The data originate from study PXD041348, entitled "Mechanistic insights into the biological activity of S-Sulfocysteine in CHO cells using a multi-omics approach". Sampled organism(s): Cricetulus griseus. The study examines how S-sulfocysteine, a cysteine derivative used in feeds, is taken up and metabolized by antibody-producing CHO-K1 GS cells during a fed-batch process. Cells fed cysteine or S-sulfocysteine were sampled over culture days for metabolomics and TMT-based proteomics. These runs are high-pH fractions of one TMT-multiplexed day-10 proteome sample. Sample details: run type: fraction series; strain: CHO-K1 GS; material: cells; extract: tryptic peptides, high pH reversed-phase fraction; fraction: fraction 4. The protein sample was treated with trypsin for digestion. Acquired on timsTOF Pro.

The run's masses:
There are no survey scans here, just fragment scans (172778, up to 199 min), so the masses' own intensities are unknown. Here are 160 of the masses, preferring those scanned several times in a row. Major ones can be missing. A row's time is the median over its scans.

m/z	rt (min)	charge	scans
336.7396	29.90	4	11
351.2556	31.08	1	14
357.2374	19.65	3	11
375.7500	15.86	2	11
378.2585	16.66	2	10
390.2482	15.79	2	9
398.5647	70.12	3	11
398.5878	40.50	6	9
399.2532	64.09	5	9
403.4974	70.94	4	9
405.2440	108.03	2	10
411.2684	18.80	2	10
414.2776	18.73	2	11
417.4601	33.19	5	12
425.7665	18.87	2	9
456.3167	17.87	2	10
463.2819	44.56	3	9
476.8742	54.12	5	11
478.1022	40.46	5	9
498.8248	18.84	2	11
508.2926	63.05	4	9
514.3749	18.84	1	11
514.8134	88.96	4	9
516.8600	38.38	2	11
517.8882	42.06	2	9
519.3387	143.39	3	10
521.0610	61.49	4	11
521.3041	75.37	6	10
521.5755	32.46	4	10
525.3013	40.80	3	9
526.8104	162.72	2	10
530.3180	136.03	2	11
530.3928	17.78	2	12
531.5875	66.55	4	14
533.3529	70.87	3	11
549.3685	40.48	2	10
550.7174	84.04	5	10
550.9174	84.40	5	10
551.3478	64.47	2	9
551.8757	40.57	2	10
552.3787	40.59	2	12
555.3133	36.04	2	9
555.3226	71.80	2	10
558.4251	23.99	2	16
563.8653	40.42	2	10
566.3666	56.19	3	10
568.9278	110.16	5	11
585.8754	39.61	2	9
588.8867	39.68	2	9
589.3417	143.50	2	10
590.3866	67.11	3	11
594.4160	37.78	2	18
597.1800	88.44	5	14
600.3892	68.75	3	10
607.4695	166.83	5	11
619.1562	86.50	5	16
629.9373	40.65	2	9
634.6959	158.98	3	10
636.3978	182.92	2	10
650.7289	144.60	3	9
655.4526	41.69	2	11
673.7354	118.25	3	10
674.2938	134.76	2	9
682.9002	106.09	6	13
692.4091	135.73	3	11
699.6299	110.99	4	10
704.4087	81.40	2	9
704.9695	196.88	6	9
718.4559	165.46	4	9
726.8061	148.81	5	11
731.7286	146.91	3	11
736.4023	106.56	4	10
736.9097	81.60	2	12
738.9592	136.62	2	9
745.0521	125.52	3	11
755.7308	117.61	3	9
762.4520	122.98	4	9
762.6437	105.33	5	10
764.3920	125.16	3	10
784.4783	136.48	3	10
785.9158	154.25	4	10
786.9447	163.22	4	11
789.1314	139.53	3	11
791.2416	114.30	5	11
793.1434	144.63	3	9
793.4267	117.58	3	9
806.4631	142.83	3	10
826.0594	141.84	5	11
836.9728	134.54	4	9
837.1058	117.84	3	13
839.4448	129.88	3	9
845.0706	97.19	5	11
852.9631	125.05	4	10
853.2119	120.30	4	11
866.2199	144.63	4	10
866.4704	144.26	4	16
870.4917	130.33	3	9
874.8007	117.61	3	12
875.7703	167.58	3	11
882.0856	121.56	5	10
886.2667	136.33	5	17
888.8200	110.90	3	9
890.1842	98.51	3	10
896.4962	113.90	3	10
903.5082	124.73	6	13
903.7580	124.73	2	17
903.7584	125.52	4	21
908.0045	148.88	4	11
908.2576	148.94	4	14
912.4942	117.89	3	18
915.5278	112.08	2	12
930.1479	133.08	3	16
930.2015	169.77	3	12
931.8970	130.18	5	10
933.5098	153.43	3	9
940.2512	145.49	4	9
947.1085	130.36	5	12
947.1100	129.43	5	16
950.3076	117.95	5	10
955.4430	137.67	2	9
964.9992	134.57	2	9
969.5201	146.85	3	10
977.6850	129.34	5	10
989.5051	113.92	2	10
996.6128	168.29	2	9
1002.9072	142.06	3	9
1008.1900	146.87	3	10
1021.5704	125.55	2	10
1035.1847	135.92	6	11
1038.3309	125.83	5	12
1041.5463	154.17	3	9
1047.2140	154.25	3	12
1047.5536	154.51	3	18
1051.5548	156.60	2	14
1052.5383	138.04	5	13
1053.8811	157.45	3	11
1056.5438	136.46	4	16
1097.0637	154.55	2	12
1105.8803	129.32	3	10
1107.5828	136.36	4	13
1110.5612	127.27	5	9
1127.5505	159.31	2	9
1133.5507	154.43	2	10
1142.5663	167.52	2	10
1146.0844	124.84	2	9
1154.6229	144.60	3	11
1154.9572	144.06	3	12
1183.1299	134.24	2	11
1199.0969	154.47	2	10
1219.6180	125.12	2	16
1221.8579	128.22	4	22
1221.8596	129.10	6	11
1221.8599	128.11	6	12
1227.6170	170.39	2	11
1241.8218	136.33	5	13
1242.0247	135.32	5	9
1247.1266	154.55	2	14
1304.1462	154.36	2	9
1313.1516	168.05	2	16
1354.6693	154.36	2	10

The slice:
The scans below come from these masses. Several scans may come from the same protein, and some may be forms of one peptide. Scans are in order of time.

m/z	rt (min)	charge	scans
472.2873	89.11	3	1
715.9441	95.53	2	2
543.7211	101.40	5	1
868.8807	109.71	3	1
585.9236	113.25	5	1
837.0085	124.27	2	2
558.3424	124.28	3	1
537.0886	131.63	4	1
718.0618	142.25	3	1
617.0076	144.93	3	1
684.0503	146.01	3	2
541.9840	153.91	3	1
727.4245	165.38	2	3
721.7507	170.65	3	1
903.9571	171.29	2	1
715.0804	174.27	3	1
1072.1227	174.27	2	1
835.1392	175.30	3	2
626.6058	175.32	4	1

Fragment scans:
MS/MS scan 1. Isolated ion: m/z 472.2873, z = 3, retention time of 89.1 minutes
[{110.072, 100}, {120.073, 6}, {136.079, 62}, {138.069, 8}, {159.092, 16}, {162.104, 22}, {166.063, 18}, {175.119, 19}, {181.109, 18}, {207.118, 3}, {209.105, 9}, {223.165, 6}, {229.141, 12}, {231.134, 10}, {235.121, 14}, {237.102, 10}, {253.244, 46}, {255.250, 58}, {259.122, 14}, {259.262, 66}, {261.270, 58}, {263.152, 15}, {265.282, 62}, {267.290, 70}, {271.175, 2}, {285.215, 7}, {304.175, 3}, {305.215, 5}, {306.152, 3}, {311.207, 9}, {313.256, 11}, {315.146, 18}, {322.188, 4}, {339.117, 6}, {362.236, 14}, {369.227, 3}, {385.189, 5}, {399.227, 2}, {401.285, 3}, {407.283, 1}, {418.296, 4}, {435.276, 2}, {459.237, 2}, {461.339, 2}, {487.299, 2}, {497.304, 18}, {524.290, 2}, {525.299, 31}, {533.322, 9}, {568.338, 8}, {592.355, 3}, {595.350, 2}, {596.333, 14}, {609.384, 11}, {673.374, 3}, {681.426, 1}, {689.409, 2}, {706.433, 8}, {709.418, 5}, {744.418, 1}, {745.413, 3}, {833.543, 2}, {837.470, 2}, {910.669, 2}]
Rank 1: not identified

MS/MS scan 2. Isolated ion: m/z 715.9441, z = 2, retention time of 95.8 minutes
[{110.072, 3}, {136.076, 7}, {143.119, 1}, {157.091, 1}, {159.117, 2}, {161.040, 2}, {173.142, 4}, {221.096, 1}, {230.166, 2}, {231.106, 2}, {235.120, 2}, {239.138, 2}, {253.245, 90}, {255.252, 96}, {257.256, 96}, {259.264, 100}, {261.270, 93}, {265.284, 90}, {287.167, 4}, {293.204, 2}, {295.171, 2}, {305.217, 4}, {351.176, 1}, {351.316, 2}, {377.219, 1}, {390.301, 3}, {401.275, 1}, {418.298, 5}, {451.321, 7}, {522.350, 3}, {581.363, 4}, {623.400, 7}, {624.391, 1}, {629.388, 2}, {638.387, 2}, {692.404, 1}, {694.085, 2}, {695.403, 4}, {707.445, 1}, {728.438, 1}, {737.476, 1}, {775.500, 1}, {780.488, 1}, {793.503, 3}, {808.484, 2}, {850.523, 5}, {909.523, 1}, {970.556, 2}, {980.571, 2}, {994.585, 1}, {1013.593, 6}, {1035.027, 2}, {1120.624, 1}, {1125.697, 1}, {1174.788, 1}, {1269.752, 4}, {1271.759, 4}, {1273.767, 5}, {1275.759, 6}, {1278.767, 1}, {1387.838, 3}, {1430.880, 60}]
Rank 1: [+304.2071]-IYGGLTAK[+304.2071] (prob. 90%)
Fragment assignments: 136.08: immonium Y, 390.30: a1, 418.30: b1, 451.32: y1, 522.35: y2, 581.36: b2, 623.40: y3, 638.39: b3, 695.40: b4, 707.45: parent-NH3++, 775.50: y5-H2O, 780.49: a5, 793.50: y5, 808.48: b5, 850.52: y6, 909.52: b6, 980.57: b7, 1013.59: y7, 1430.88: parent

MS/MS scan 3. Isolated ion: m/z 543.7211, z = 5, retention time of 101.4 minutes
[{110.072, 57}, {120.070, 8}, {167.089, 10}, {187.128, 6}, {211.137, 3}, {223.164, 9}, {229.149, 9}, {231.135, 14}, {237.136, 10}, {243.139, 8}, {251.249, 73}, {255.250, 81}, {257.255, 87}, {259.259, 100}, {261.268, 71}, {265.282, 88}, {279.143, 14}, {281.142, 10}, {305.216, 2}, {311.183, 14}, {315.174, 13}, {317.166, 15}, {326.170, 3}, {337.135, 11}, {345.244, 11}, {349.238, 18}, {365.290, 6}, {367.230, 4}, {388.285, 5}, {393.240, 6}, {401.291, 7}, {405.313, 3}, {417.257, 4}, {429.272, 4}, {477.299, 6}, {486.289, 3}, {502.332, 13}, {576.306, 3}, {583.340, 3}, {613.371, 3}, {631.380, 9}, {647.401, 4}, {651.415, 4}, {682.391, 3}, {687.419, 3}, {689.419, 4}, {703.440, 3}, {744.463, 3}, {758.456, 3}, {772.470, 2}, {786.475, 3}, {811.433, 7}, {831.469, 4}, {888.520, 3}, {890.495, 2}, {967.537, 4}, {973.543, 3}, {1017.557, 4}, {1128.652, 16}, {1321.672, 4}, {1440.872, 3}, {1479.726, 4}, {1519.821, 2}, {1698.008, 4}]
Rank 1: [+304.2071]-TALGRPLDK[+304.2071]HEGSLETLLR (prob. 90%)
Fragment assignments: 110.07: immonium H, 305.22: cleaved tag, 401.29: y3, 477.30: b2, 502.33: y4, 613.37: y5-H2O, 631.38: y5, 647.40: b4, 744.46: y6, 772.47: b9-NH3++, 786.48: b5-NH3, 888.52: y8, 1017.56: y9, 1128.65: b8, 1698.01: b10

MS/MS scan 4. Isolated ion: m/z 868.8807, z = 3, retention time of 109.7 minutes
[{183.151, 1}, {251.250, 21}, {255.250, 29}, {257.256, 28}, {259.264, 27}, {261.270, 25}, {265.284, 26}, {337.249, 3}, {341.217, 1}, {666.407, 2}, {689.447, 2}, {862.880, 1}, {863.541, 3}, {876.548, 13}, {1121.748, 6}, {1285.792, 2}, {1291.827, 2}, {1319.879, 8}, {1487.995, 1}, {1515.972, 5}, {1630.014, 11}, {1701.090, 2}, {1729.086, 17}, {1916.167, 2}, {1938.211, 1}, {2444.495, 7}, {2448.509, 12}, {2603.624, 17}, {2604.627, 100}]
Rank 1: [+304.2071]-ATLVK[+304.2071]PTPVNVPISQK[+304.2071] (prob. 90%)
Fragment assignments: 666.41: y3, 689.45: b4, 862.88: parent-H2O+++, 876.55: y5, 1121.75: b5, 1285.79: y9, 1515.97: b9, 1630.01: b10, 1701.09: a11, 1729.09: b11, 1916.17: y12, 2604.63: parent

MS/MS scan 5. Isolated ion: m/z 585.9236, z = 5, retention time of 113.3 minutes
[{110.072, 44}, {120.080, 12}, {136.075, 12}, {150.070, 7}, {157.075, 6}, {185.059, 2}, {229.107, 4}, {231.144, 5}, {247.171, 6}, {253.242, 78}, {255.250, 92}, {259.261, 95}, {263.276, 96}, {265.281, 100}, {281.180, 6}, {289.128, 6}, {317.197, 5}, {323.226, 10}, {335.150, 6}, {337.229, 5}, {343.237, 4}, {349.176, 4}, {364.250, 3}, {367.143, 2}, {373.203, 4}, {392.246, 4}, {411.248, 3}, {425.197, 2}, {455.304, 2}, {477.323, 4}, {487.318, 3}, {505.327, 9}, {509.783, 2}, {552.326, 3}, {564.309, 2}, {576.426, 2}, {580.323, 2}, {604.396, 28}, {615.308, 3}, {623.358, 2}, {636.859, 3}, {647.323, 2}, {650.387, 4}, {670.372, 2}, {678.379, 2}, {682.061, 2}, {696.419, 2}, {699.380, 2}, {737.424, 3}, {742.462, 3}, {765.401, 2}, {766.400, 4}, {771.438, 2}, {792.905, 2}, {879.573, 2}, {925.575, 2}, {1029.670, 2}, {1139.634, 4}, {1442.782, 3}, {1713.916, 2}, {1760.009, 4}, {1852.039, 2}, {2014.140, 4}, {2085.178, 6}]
Rank 1: [+304.2071]-RPSTAAAQRPAAGPESRRLSGWAAR via the M+1 peak (prob. 45%)
Fragment assignments: 317.20: y3, 580.32: y10++, 647.32: y6, 670.37: b17+++, 1139.63: b19++, 1442.78: y13

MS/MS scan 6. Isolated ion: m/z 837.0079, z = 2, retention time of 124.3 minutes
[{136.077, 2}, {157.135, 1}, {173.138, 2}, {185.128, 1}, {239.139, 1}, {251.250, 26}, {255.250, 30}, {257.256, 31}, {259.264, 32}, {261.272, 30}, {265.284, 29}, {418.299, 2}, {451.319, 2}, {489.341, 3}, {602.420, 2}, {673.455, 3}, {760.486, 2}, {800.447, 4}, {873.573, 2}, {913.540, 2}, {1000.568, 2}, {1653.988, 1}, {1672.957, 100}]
Rank 1: [+304.2071]-LALASLGYEK[+304.2071] (prob. 90%)
Fragment assignments: 136.08: immonium Y, 418.30: b1, 451.32: y1, 489.34: b2, 602.42: b3, 673.46: b4, 760.49: b5, 800.45: y4, 873.57: b6, 913.54: y5, 1000.57: y6

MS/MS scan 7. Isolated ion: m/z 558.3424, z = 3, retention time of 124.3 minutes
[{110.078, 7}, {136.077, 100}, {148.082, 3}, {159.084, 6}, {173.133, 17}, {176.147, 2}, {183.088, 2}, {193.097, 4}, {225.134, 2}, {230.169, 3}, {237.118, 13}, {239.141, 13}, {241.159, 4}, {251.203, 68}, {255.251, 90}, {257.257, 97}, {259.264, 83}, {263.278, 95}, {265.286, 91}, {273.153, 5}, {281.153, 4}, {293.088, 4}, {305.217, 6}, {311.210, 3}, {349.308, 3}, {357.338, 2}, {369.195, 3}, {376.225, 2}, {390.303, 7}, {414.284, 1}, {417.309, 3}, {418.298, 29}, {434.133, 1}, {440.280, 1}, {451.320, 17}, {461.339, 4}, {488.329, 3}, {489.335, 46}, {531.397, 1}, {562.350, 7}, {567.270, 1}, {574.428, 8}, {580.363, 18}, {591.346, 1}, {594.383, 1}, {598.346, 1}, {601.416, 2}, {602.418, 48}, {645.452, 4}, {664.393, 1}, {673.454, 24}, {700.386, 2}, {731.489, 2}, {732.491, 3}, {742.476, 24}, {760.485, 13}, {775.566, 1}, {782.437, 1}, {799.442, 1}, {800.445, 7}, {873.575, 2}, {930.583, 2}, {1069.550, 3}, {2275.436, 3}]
The same neutral mass as scan 6, in a different charge state and at about the same time. The peaks in common include that scan's b1, b2, b3, b4, b5, b6, y1 and y4.
Rank 1: [+304.2071]-LALASLGYEK[+304.2071] (prob. 99%)
Fragment assignments: 136.08: immonium Y, 390.30: a1, 418.30: b1, 451.32: y1, 461.34: a2, 489.34: b2, 562.35: y2-H2O, 574.43: a3, 580.36: y2, 602.42: b3, 673.45: b4, 732.49: a5, 742.48: b5-H2O, 760.49: b5, 782.44: y4-H2O, 800.45: y4, 873.58: b6, 930.58: b7

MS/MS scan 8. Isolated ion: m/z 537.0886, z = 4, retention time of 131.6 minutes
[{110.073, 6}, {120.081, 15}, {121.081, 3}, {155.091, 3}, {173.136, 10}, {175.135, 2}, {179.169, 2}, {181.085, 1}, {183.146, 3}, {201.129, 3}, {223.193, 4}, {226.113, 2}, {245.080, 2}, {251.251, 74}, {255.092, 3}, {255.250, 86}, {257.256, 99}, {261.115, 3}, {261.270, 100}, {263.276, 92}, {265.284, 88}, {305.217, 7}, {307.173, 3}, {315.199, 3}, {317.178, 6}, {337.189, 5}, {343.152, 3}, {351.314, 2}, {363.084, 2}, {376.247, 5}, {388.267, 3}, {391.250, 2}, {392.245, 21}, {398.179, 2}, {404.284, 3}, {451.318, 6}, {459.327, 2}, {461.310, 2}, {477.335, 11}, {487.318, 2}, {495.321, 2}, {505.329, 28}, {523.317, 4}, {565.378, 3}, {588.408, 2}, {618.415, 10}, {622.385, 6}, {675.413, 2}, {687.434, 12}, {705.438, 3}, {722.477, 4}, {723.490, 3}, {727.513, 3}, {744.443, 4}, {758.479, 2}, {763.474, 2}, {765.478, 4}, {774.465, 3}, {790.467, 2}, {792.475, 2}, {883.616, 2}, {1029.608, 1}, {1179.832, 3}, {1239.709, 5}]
Rank 1: [+304.2071]-SLLSSLDELK[+304.2071]K[+304.2071] (prob. 90%)
Fragment assignments: 392.25: b1, 451.32: y1, 477.34: a2, 487.32: b2-H2O, 505.33: b2, 618.42: b3, 687.43: b4-H2O, 705.44: b4, 774.47: b5-H2O, 792.48: b5, 883.62: y2

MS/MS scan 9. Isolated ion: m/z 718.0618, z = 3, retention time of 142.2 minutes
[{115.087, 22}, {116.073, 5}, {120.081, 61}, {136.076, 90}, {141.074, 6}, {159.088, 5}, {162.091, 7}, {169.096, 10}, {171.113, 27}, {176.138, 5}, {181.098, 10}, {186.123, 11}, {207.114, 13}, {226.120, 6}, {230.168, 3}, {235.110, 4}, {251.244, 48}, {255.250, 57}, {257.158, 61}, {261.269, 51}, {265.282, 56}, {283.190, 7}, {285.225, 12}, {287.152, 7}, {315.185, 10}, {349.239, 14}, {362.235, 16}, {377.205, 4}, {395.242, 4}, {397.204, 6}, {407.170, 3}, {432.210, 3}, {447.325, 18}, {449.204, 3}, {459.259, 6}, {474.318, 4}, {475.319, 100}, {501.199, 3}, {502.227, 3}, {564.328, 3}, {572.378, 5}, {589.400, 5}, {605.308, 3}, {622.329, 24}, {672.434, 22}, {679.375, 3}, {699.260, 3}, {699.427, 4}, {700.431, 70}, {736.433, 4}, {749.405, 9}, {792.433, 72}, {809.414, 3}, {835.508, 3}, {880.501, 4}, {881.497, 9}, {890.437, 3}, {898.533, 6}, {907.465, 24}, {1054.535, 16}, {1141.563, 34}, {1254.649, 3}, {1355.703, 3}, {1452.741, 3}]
Rank 1: [+304.2071]-GLPQPTISFDGIYANVR (prob. 99%)
Fragment assignments: 120.08: immonium F, 136.08: immonium Y, 171.11: internal GI, 207.11: internal SF-CO, 226.12: internal PQ, 235.11: internal SF, 257.16: y2-NH3, 362.24: b1, 447.33: a2, 449.20: internal DGIY, 475.32: b2, 572.38: b3, 605.31: y5-NH3, 622.33: y5, 672.43: a4, 700.43: b4, 792.43: y7, 881.50: b6-NH3, 890.44: y8-NH3, 898.53: b6, 907.47: y8, 1054.54: y9, 1141.56: y10, 1254.65: y11, 1355.70: y12, 1452.74: y13

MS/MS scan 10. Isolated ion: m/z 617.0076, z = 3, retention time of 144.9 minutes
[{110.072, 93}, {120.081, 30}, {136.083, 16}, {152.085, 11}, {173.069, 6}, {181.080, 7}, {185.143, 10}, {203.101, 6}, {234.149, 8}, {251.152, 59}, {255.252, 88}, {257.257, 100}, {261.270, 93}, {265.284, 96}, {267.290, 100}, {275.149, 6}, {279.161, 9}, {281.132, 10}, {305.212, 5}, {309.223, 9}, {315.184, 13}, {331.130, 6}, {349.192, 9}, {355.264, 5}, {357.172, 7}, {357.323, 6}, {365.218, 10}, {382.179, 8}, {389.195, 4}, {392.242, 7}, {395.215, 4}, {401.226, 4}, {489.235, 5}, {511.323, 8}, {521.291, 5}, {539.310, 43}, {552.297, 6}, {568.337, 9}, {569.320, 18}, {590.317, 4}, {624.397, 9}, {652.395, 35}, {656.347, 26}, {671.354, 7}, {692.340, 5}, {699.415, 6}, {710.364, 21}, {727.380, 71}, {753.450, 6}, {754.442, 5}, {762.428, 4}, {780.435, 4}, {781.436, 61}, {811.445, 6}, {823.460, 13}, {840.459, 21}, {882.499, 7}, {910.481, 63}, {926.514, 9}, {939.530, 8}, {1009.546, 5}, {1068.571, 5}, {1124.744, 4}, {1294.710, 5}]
Rank 1: [+304.2071]-SFLEEVLASGLHSR (prob. 99%)
Fragment assignments: 110.07: immonium H, 120.08: immonium F, 305.21: cleaved tag, 382.18: y3-NH3, 392.24: b1, 511.32: a2, 539.31: b2, 624.40: a3, 652.40: b3, 656.35: y6, 727.38: y7, 781.44: b4, 840.46: y8, 910.48: b5, 939.53: y9, 1009.55: b6, 1068.57: y10

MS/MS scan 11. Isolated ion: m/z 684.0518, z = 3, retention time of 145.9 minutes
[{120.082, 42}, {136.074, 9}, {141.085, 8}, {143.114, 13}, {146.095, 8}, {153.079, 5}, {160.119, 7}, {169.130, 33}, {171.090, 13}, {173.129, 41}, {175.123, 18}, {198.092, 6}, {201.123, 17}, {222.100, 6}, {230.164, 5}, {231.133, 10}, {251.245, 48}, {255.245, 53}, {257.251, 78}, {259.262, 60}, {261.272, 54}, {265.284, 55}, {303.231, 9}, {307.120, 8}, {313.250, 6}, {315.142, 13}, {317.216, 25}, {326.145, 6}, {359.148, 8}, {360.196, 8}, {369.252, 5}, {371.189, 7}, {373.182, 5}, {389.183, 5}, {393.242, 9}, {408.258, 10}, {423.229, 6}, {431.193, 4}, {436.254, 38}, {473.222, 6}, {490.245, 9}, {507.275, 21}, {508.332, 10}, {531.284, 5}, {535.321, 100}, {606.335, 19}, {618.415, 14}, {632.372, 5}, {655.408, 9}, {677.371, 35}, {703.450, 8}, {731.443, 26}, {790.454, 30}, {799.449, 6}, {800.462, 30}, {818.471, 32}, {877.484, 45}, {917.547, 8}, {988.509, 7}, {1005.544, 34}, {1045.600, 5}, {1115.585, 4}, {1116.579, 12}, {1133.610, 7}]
Rank 1: [+304.2071]-MVPVSVQQSLAVFGQR (prob. 99%)
Fragment assignments: 120.08: immonium F, 173.13: internal SL-CO, 201.12: internal SL, 360.20: y3, 408.26: a1, 436.25: b1, 490.25: y4-NH3, 535.32: b2, 606.34: y5, 632.37: b3, 677.37: y6, 703.45: a4, 731.44: b4, 790.45: y7, 800.46: b5-H2O, 818.47: b5, 877.48: y8, 917.55: b6, 988.51: y9-NH3, 1005.54: y9, 1045.60: b7, 1115.59: y10-H2O, 1116.58: y10-NH3, 1133.61: y10

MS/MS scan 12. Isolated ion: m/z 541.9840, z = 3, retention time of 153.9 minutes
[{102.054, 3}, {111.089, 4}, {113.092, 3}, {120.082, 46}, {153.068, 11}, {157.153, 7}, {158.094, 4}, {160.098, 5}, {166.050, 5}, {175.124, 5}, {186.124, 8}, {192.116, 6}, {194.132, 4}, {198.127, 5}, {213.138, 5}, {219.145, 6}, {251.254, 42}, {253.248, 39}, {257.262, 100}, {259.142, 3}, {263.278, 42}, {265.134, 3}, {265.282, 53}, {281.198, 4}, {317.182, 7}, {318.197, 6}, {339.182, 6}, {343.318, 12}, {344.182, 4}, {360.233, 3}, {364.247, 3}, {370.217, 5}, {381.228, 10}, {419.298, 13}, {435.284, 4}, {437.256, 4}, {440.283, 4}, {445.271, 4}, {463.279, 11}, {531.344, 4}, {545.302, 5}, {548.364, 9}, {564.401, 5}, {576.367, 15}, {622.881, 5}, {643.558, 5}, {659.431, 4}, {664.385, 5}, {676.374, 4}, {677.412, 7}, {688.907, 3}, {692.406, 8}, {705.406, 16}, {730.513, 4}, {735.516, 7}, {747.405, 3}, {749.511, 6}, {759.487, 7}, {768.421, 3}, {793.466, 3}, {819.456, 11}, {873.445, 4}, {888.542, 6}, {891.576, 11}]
Rank 1: [+304.2071]-SALENIVFAVTR (prob. 90%)
Fragment assignments: 102.05: immonium E, 120.08: immonium F, 158.09: y1-NH3, 259.14: y2-NH3, 364.25: a1, 435.28: a2, 445.27: b2-H2O, 463.28: b2, 548.36: a3, 576.37: b3, 677.41: a4, 692.41: y6, 705.41: b4, 819.46: b5

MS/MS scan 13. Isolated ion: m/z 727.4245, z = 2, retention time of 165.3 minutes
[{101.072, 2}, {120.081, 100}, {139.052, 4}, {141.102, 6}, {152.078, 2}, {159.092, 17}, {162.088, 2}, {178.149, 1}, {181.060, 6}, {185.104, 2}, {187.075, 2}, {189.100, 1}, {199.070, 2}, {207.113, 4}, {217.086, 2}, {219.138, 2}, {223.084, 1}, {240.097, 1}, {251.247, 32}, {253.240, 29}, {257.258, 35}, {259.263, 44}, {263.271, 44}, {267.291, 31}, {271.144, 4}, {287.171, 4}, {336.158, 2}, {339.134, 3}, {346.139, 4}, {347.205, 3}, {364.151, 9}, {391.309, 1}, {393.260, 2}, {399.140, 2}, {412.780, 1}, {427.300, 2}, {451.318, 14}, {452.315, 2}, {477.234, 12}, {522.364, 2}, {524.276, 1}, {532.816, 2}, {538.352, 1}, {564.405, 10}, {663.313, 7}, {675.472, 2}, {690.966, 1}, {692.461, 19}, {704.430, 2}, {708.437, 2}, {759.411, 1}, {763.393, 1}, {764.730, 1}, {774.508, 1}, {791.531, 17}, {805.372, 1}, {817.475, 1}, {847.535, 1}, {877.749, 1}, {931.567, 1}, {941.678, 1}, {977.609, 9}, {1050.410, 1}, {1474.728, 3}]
Rank 1: [+42.0106]-SSFIWVQLK[+304.2071] (prob. 99%)
Fragment assignments: 101.07: immonium Q, 120.08: immonium F, 159.09: immonium W, 199.07: b2-H2O, 336.16: a3, 346.14: b3-H2O, 364.15: b3, 451.32: y1, 477.23: b4, 564.41: y2, 663.31: b5, 692.46: y3, 774.51: y4-NH3, 791.53: y4, 977.61: y5

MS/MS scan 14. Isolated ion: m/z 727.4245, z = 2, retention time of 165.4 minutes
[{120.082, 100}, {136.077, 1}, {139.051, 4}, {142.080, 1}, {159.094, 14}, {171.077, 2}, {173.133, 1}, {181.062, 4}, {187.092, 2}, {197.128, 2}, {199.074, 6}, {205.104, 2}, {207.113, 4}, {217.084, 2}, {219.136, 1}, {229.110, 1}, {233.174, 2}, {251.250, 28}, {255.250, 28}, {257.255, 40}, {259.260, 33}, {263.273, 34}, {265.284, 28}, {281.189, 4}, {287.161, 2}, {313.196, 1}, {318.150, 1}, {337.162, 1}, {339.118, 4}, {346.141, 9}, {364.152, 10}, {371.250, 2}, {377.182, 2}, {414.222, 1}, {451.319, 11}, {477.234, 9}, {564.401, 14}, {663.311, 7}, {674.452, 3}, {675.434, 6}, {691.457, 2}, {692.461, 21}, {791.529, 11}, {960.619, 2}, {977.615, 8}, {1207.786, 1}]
Same precursor as scan 13 and at about the same time. Shared peaks include scan 13's b3, b4, b5, y1, y2, y3, y4 and y5.
Rank 1: [+42.0106]-SSFIWVQLK[+304.2071] (prob. 99%)
Fragment assignments: 120.08: immonium F, 159.09: immonium W, 199.07: b2-H2O, 217.08: b2, 346.14: b3-H2O, 364.15: b3, 451.32: y1, 477.23: b4, 564.40: y2, 663.31: b5, 674.45: y3-H2O, 675.43: y3-NH3, 692.46: y3, 791.53: y4, 977.62: y5

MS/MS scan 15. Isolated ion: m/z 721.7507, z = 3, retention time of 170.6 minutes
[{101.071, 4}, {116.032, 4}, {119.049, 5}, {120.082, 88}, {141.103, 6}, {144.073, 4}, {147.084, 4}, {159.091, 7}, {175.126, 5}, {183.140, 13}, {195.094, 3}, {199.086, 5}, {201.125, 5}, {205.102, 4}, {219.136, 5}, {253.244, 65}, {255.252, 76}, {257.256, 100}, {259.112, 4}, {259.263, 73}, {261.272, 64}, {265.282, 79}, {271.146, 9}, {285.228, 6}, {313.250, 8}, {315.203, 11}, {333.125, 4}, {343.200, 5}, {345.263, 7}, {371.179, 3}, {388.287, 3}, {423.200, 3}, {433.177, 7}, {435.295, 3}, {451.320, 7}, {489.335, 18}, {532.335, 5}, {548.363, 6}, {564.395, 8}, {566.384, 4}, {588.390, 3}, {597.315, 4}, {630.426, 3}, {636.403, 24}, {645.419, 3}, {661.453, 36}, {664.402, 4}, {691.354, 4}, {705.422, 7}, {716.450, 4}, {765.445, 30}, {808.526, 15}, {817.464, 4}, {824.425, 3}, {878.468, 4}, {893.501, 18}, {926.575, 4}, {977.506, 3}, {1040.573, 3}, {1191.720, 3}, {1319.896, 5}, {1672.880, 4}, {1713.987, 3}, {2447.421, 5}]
Rank 1: [+304.2071]-ALFEQFSEVFPLK[+304.2071] (prob. 99%)
Fragment assignments: 101.07: immonium Q, 120.08: immonium F, 451.32: y1, 489.34: b2, 636.40: b3, 661.45: y3, 765.45: b4, 808.53: y4, 893.50: b5, 1040.57: b6

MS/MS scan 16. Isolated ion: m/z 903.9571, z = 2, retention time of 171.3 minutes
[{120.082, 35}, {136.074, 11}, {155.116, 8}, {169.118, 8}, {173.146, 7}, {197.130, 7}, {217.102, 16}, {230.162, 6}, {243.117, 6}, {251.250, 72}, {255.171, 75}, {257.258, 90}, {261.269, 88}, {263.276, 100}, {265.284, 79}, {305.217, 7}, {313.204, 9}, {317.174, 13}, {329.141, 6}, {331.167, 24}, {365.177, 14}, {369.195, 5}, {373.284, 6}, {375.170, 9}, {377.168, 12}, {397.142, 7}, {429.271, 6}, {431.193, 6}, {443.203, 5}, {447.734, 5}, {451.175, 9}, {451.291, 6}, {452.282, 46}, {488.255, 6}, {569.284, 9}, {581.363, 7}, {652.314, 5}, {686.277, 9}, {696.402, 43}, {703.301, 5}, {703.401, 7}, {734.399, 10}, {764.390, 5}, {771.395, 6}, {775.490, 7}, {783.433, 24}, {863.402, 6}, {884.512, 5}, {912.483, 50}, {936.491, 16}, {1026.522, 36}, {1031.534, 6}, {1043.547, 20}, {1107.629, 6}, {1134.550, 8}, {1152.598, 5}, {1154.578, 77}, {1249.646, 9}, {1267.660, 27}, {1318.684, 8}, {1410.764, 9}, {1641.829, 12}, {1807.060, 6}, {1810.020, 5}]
Rank 1: [+304.2071]-FPFSENQIC[+57.0215]LTF (prob. 99%)
Fragment assignments: 120.08: immonium F, 375.17: internal C[+57.0215]LT, 452.28: b1, 488.26: internal IC[+57.0215]LT, 696.40: b3, 703.30: internal PFSENQ, 783.43: b4, 912.48: b5, 1026.52: b6, 1154.58: b7, 1249.65: b8-H2O, 1267.66: b8, 1641.83: b11

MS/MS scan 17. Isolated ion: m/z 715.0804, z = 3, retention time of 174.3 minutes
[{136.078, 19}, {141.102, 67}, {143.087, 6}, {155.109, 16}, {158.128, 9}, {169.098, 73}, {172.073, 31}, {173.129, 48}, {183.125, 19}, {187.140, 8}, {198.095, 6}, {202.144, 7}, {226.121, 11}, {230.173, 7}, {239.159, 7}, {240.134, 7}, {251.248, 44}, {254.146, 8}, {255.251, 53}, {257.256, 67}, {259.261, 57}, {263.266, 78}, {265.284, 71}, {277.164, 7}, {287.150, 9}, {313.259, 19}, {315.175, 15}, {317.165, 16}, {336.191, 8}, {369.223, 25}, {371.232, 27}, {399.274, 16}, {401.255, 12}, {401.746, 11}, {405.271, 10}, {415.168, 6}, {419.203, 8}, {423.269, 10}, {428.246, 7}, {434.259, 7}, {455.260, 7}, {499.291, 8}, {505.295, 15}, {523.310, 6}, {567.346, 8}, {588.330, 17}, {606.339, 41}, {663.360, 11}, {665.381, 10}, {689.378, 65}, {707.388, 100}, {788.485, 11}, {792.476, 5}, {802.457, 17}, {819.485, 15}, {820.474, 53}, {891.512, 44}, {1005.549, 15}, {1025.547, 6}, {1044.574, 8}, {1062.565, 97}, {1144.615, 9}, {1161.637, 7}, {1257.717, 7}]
Rank 1: [+304.2071]-EATTLANGVLASLNLPAAI (prob. 99%)
Fragment assignments: 240.13: internal PAA, 371.23: y4, 434.26: b1, 505.30: b2, 588.33: b3-H2O, 606.34: b3, 689.38: b4-H2O, 707.39: b4, 792.48: a5, 802.46: b5-H2O, 820.47: b5, 891.51: b6, 1005.55: b7, 1044.57: b8-H2O, 1062.57: b8, 1144.62: b9-NH3, 1161.64: b9, 1257.72: b10-NH3

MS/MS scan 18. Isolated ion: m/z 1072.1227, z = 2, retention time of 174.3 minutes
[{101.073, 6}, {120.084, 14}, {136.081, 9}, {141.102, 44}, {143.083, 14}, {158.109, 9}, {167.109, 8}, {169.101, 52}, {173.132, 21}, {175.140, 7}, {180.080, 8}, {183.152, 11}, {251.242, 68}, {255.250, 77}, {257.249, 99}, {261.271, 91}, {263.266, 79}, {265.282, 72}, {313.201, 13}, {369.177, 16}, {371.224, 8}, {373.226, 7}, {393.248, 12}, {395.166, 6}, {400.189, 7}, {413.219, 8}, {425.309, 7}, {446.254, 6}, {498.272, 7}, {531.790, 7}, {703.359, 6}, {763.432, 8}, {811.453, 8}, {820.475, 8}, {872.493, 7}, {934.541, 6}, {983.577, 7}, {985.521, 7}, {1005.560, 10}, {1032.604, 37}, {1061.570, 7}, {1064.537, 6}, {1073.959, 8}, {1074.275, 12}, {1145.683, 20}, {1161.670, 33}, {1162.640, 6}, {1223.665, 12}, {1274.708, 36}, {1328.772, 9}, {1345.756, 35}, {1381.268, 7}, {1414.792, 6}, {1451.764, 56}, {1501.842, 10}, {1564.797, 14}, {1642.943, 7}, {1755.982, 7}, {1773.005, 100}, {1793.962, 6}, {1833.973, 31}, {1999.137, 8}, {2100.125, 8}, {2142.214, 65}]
Rank 1: [+304.2071]-EATTLANGVLASLNLPAAI (prob. 30%)
Fragment assignments: 371.22: y4, 820.48: b5, 1005.56: b7, 1274.71: b10, 1345.76: b11, 1414.79: b12-H2O, 1755.98: b15-NH3, 1773.01: b15

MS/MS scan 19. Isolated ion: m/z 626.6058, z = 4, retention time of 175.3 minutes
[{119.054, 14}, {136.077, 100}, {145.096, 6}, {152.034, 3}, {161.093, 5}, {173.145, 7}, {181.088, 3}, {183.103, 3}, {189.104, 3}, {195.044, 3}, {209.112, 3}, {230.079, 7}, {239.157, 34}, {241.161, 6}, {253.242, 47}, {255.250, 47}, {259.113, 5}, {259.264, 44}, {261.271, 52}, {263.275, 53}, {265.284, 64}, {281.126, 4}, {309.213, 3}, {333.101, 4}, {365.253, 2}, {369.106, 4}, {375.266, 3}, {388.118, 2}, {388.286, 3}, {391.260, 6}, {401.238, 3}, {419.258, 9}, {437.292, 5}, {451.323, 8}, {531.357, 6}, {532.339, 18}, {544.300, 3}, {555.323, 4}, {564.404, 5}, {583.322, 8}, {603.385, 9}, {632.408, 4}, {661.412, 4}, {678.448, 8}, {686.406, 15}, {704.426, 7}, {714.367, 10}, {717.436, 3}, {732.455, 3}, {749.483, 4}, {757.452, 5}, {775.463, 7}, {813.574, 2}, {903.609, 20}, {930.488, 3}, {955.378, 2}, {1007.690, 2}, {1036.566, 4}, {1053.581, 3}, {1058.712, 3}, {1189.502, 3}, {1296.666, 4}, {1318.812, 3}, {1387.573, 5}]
Rank 1: [+304.2071]-NLATAYDNFVELVANLK[+304.2071] (prob. 99%)
Fragment assignments: 136.08: immonium Y, 391.26: a1, 419.26: b1, 451.32: y1, 532.34: b2, 564.40: y2, 603.39: b3, 678.45: y3, 704.43: b4, 732.46: y4-NH3, 749.48: y4, 757.45: b5-H2O, 775.46: b5, 1296.67: b9-H2O, 1318.81: y9-H2O

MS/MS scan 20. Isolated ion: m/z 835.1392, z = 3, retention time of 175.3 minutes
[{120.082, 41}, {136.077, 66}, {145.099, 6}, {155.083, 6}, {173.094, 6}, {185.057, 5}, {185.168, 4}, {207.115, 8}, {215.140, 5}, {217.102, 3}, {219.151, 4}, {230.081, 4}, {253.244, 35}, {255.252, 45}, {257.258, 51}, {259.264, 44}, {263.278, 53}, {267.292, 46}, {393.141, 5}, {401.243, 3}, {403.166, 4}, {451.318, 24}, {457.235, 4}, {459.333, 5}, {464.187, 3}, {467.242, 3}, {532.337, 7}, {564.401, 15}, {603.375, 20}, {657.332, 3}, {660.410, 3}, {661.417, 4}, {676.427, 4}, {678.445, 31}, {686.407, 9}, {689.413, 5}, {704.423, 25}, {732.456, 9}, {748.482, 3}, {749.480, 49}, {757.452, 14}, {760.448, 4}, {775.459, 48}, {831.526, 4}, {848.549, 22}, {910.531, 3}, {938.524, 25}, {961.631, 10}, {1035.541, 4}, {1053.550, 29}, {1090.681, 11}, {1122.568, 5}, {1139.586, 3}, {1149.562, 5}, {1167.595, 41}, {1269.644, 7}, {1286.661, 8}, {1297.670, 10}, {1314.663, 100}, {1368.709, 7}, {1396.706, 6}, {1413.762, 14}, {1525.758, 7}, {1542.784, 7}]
The same neutral mass as scan 19, in a different charge state and at about the same time. The peaks in common include that scan's b2, b3, b4, b5, y1, y2, y3 and y4.
Rank 1: [+304.2071]-NLATAYDNFVELVANLK[+304.2071] (prob. 99%)
Fragment assignments: 120.08: immonium F, 136.08: immonium Y, 393.14: internal YDN, 451.32: y1, 532.34: b2, 564.40: y2, 603.38: b3, 661.42: y3-NH3, 676.43: a4, 678.45: y3, 686.41: b4-H2O, 704.42: b4, 732.46: y4-NH3, 749.48: y4, 757.45: b5-H2O, 775.46: b5, 831.53: y5-NH3, 848.55: y5, 910.53: a6, 938.52: b6, 961.63: y6, 1035.54: b7-H2O, 1053.55: b7, 1090.68: y7, 1167.60: b8, 1286.66: a9, 1314.66: b9, 1396.71: b10-NH3

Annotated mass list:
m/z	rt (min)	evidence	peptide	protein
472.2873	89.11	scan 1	unassigned	-
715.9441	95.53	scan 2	[+304.2071]-IYGGLTAK[+304.2071]	Pdcd6ip
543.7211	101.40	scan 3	[+304.2071]-TALGRPLDK[+304.2071]HEGSLETLLR	Pdcd6ip
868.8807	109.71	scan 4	[+304.2071]-ATLVK[+304.2071]PTPVNVPISQK[+304.2071]	Pdcd6ip
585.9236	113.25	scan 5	[+304.2071]-RPSTAAAQRPAAGPESRRLSGWAAR via the M+1 peak (only a guess)	Atxn2, if the peptide is right
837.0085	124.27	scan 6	[+304.2071]-LALASLGYEK[+304.2071]	Pdcd6ip
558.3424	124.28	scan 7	[+304.2071]-LALASLGYEK[+304.2071]	Pdcd6ip
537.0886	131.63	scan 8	[+304.2071]-SLLSSLDELK[+304.2071]K[+304.2071]	Pdcd6ip
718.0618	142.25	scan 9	[+304.2071]-GLPQPTISFDGIYANVR	Atxn2
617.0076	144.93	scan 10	[+304.2071]-SFLEEVLASGLHSR	Vps45
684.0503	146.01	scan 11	[+304.2071]-MVPVSVQQSLAVFGQR	Pdcd6ip
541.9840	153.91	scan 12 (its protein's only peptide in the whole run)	[+304.2071]-SALENIVFAVTR	Pdss2 (rests on one peptide)
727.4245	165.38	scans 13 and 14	[+42.0106]-SSFIWVQLK[+304.2071]	Pdcd6ip
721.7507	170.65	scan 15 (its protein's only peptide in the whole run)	[+304.2071]-ALFEQFSEVFPLK[+304.2071]	Tmem35b (rests on one peptide)
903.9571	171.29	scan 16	[+304.2071]-FPFSENQIC[+57.0215]LTF	Pdcd6ip
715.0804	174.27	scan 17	[+304.2071]-EATTLANGVLASLNLPAAI	Pdcd6ip
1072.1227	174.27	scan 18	[+304.2071]-EATTLANGVLASLNLPAAI (only a guess)	Pdcd6ip, if the peptide is right
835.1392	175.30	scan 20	[+304.2071]-NLATAYDNFVELVANLK[+304.2071]	Pdcd6ip
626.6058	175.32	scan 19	[+304.2071]-NLATAYDNFVELVANLK[+304.2071]	Pdcd6ip

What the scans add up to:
- Scans 2, 3, 4, 6, 7, 8, 11, 13, 14, 16, 17, 19 and 20: 10 peptides of Programmed cell death 6-interacting protein (Pdcd6ip, A0A9J7FXQ8). These scans cover residues 2-10, 52-70, 82-93, 111-120, 340-355, 363-378, 392-410, 559-569, 612-619 and 660-676 of its 872 residues. Scan 18 may belong here too.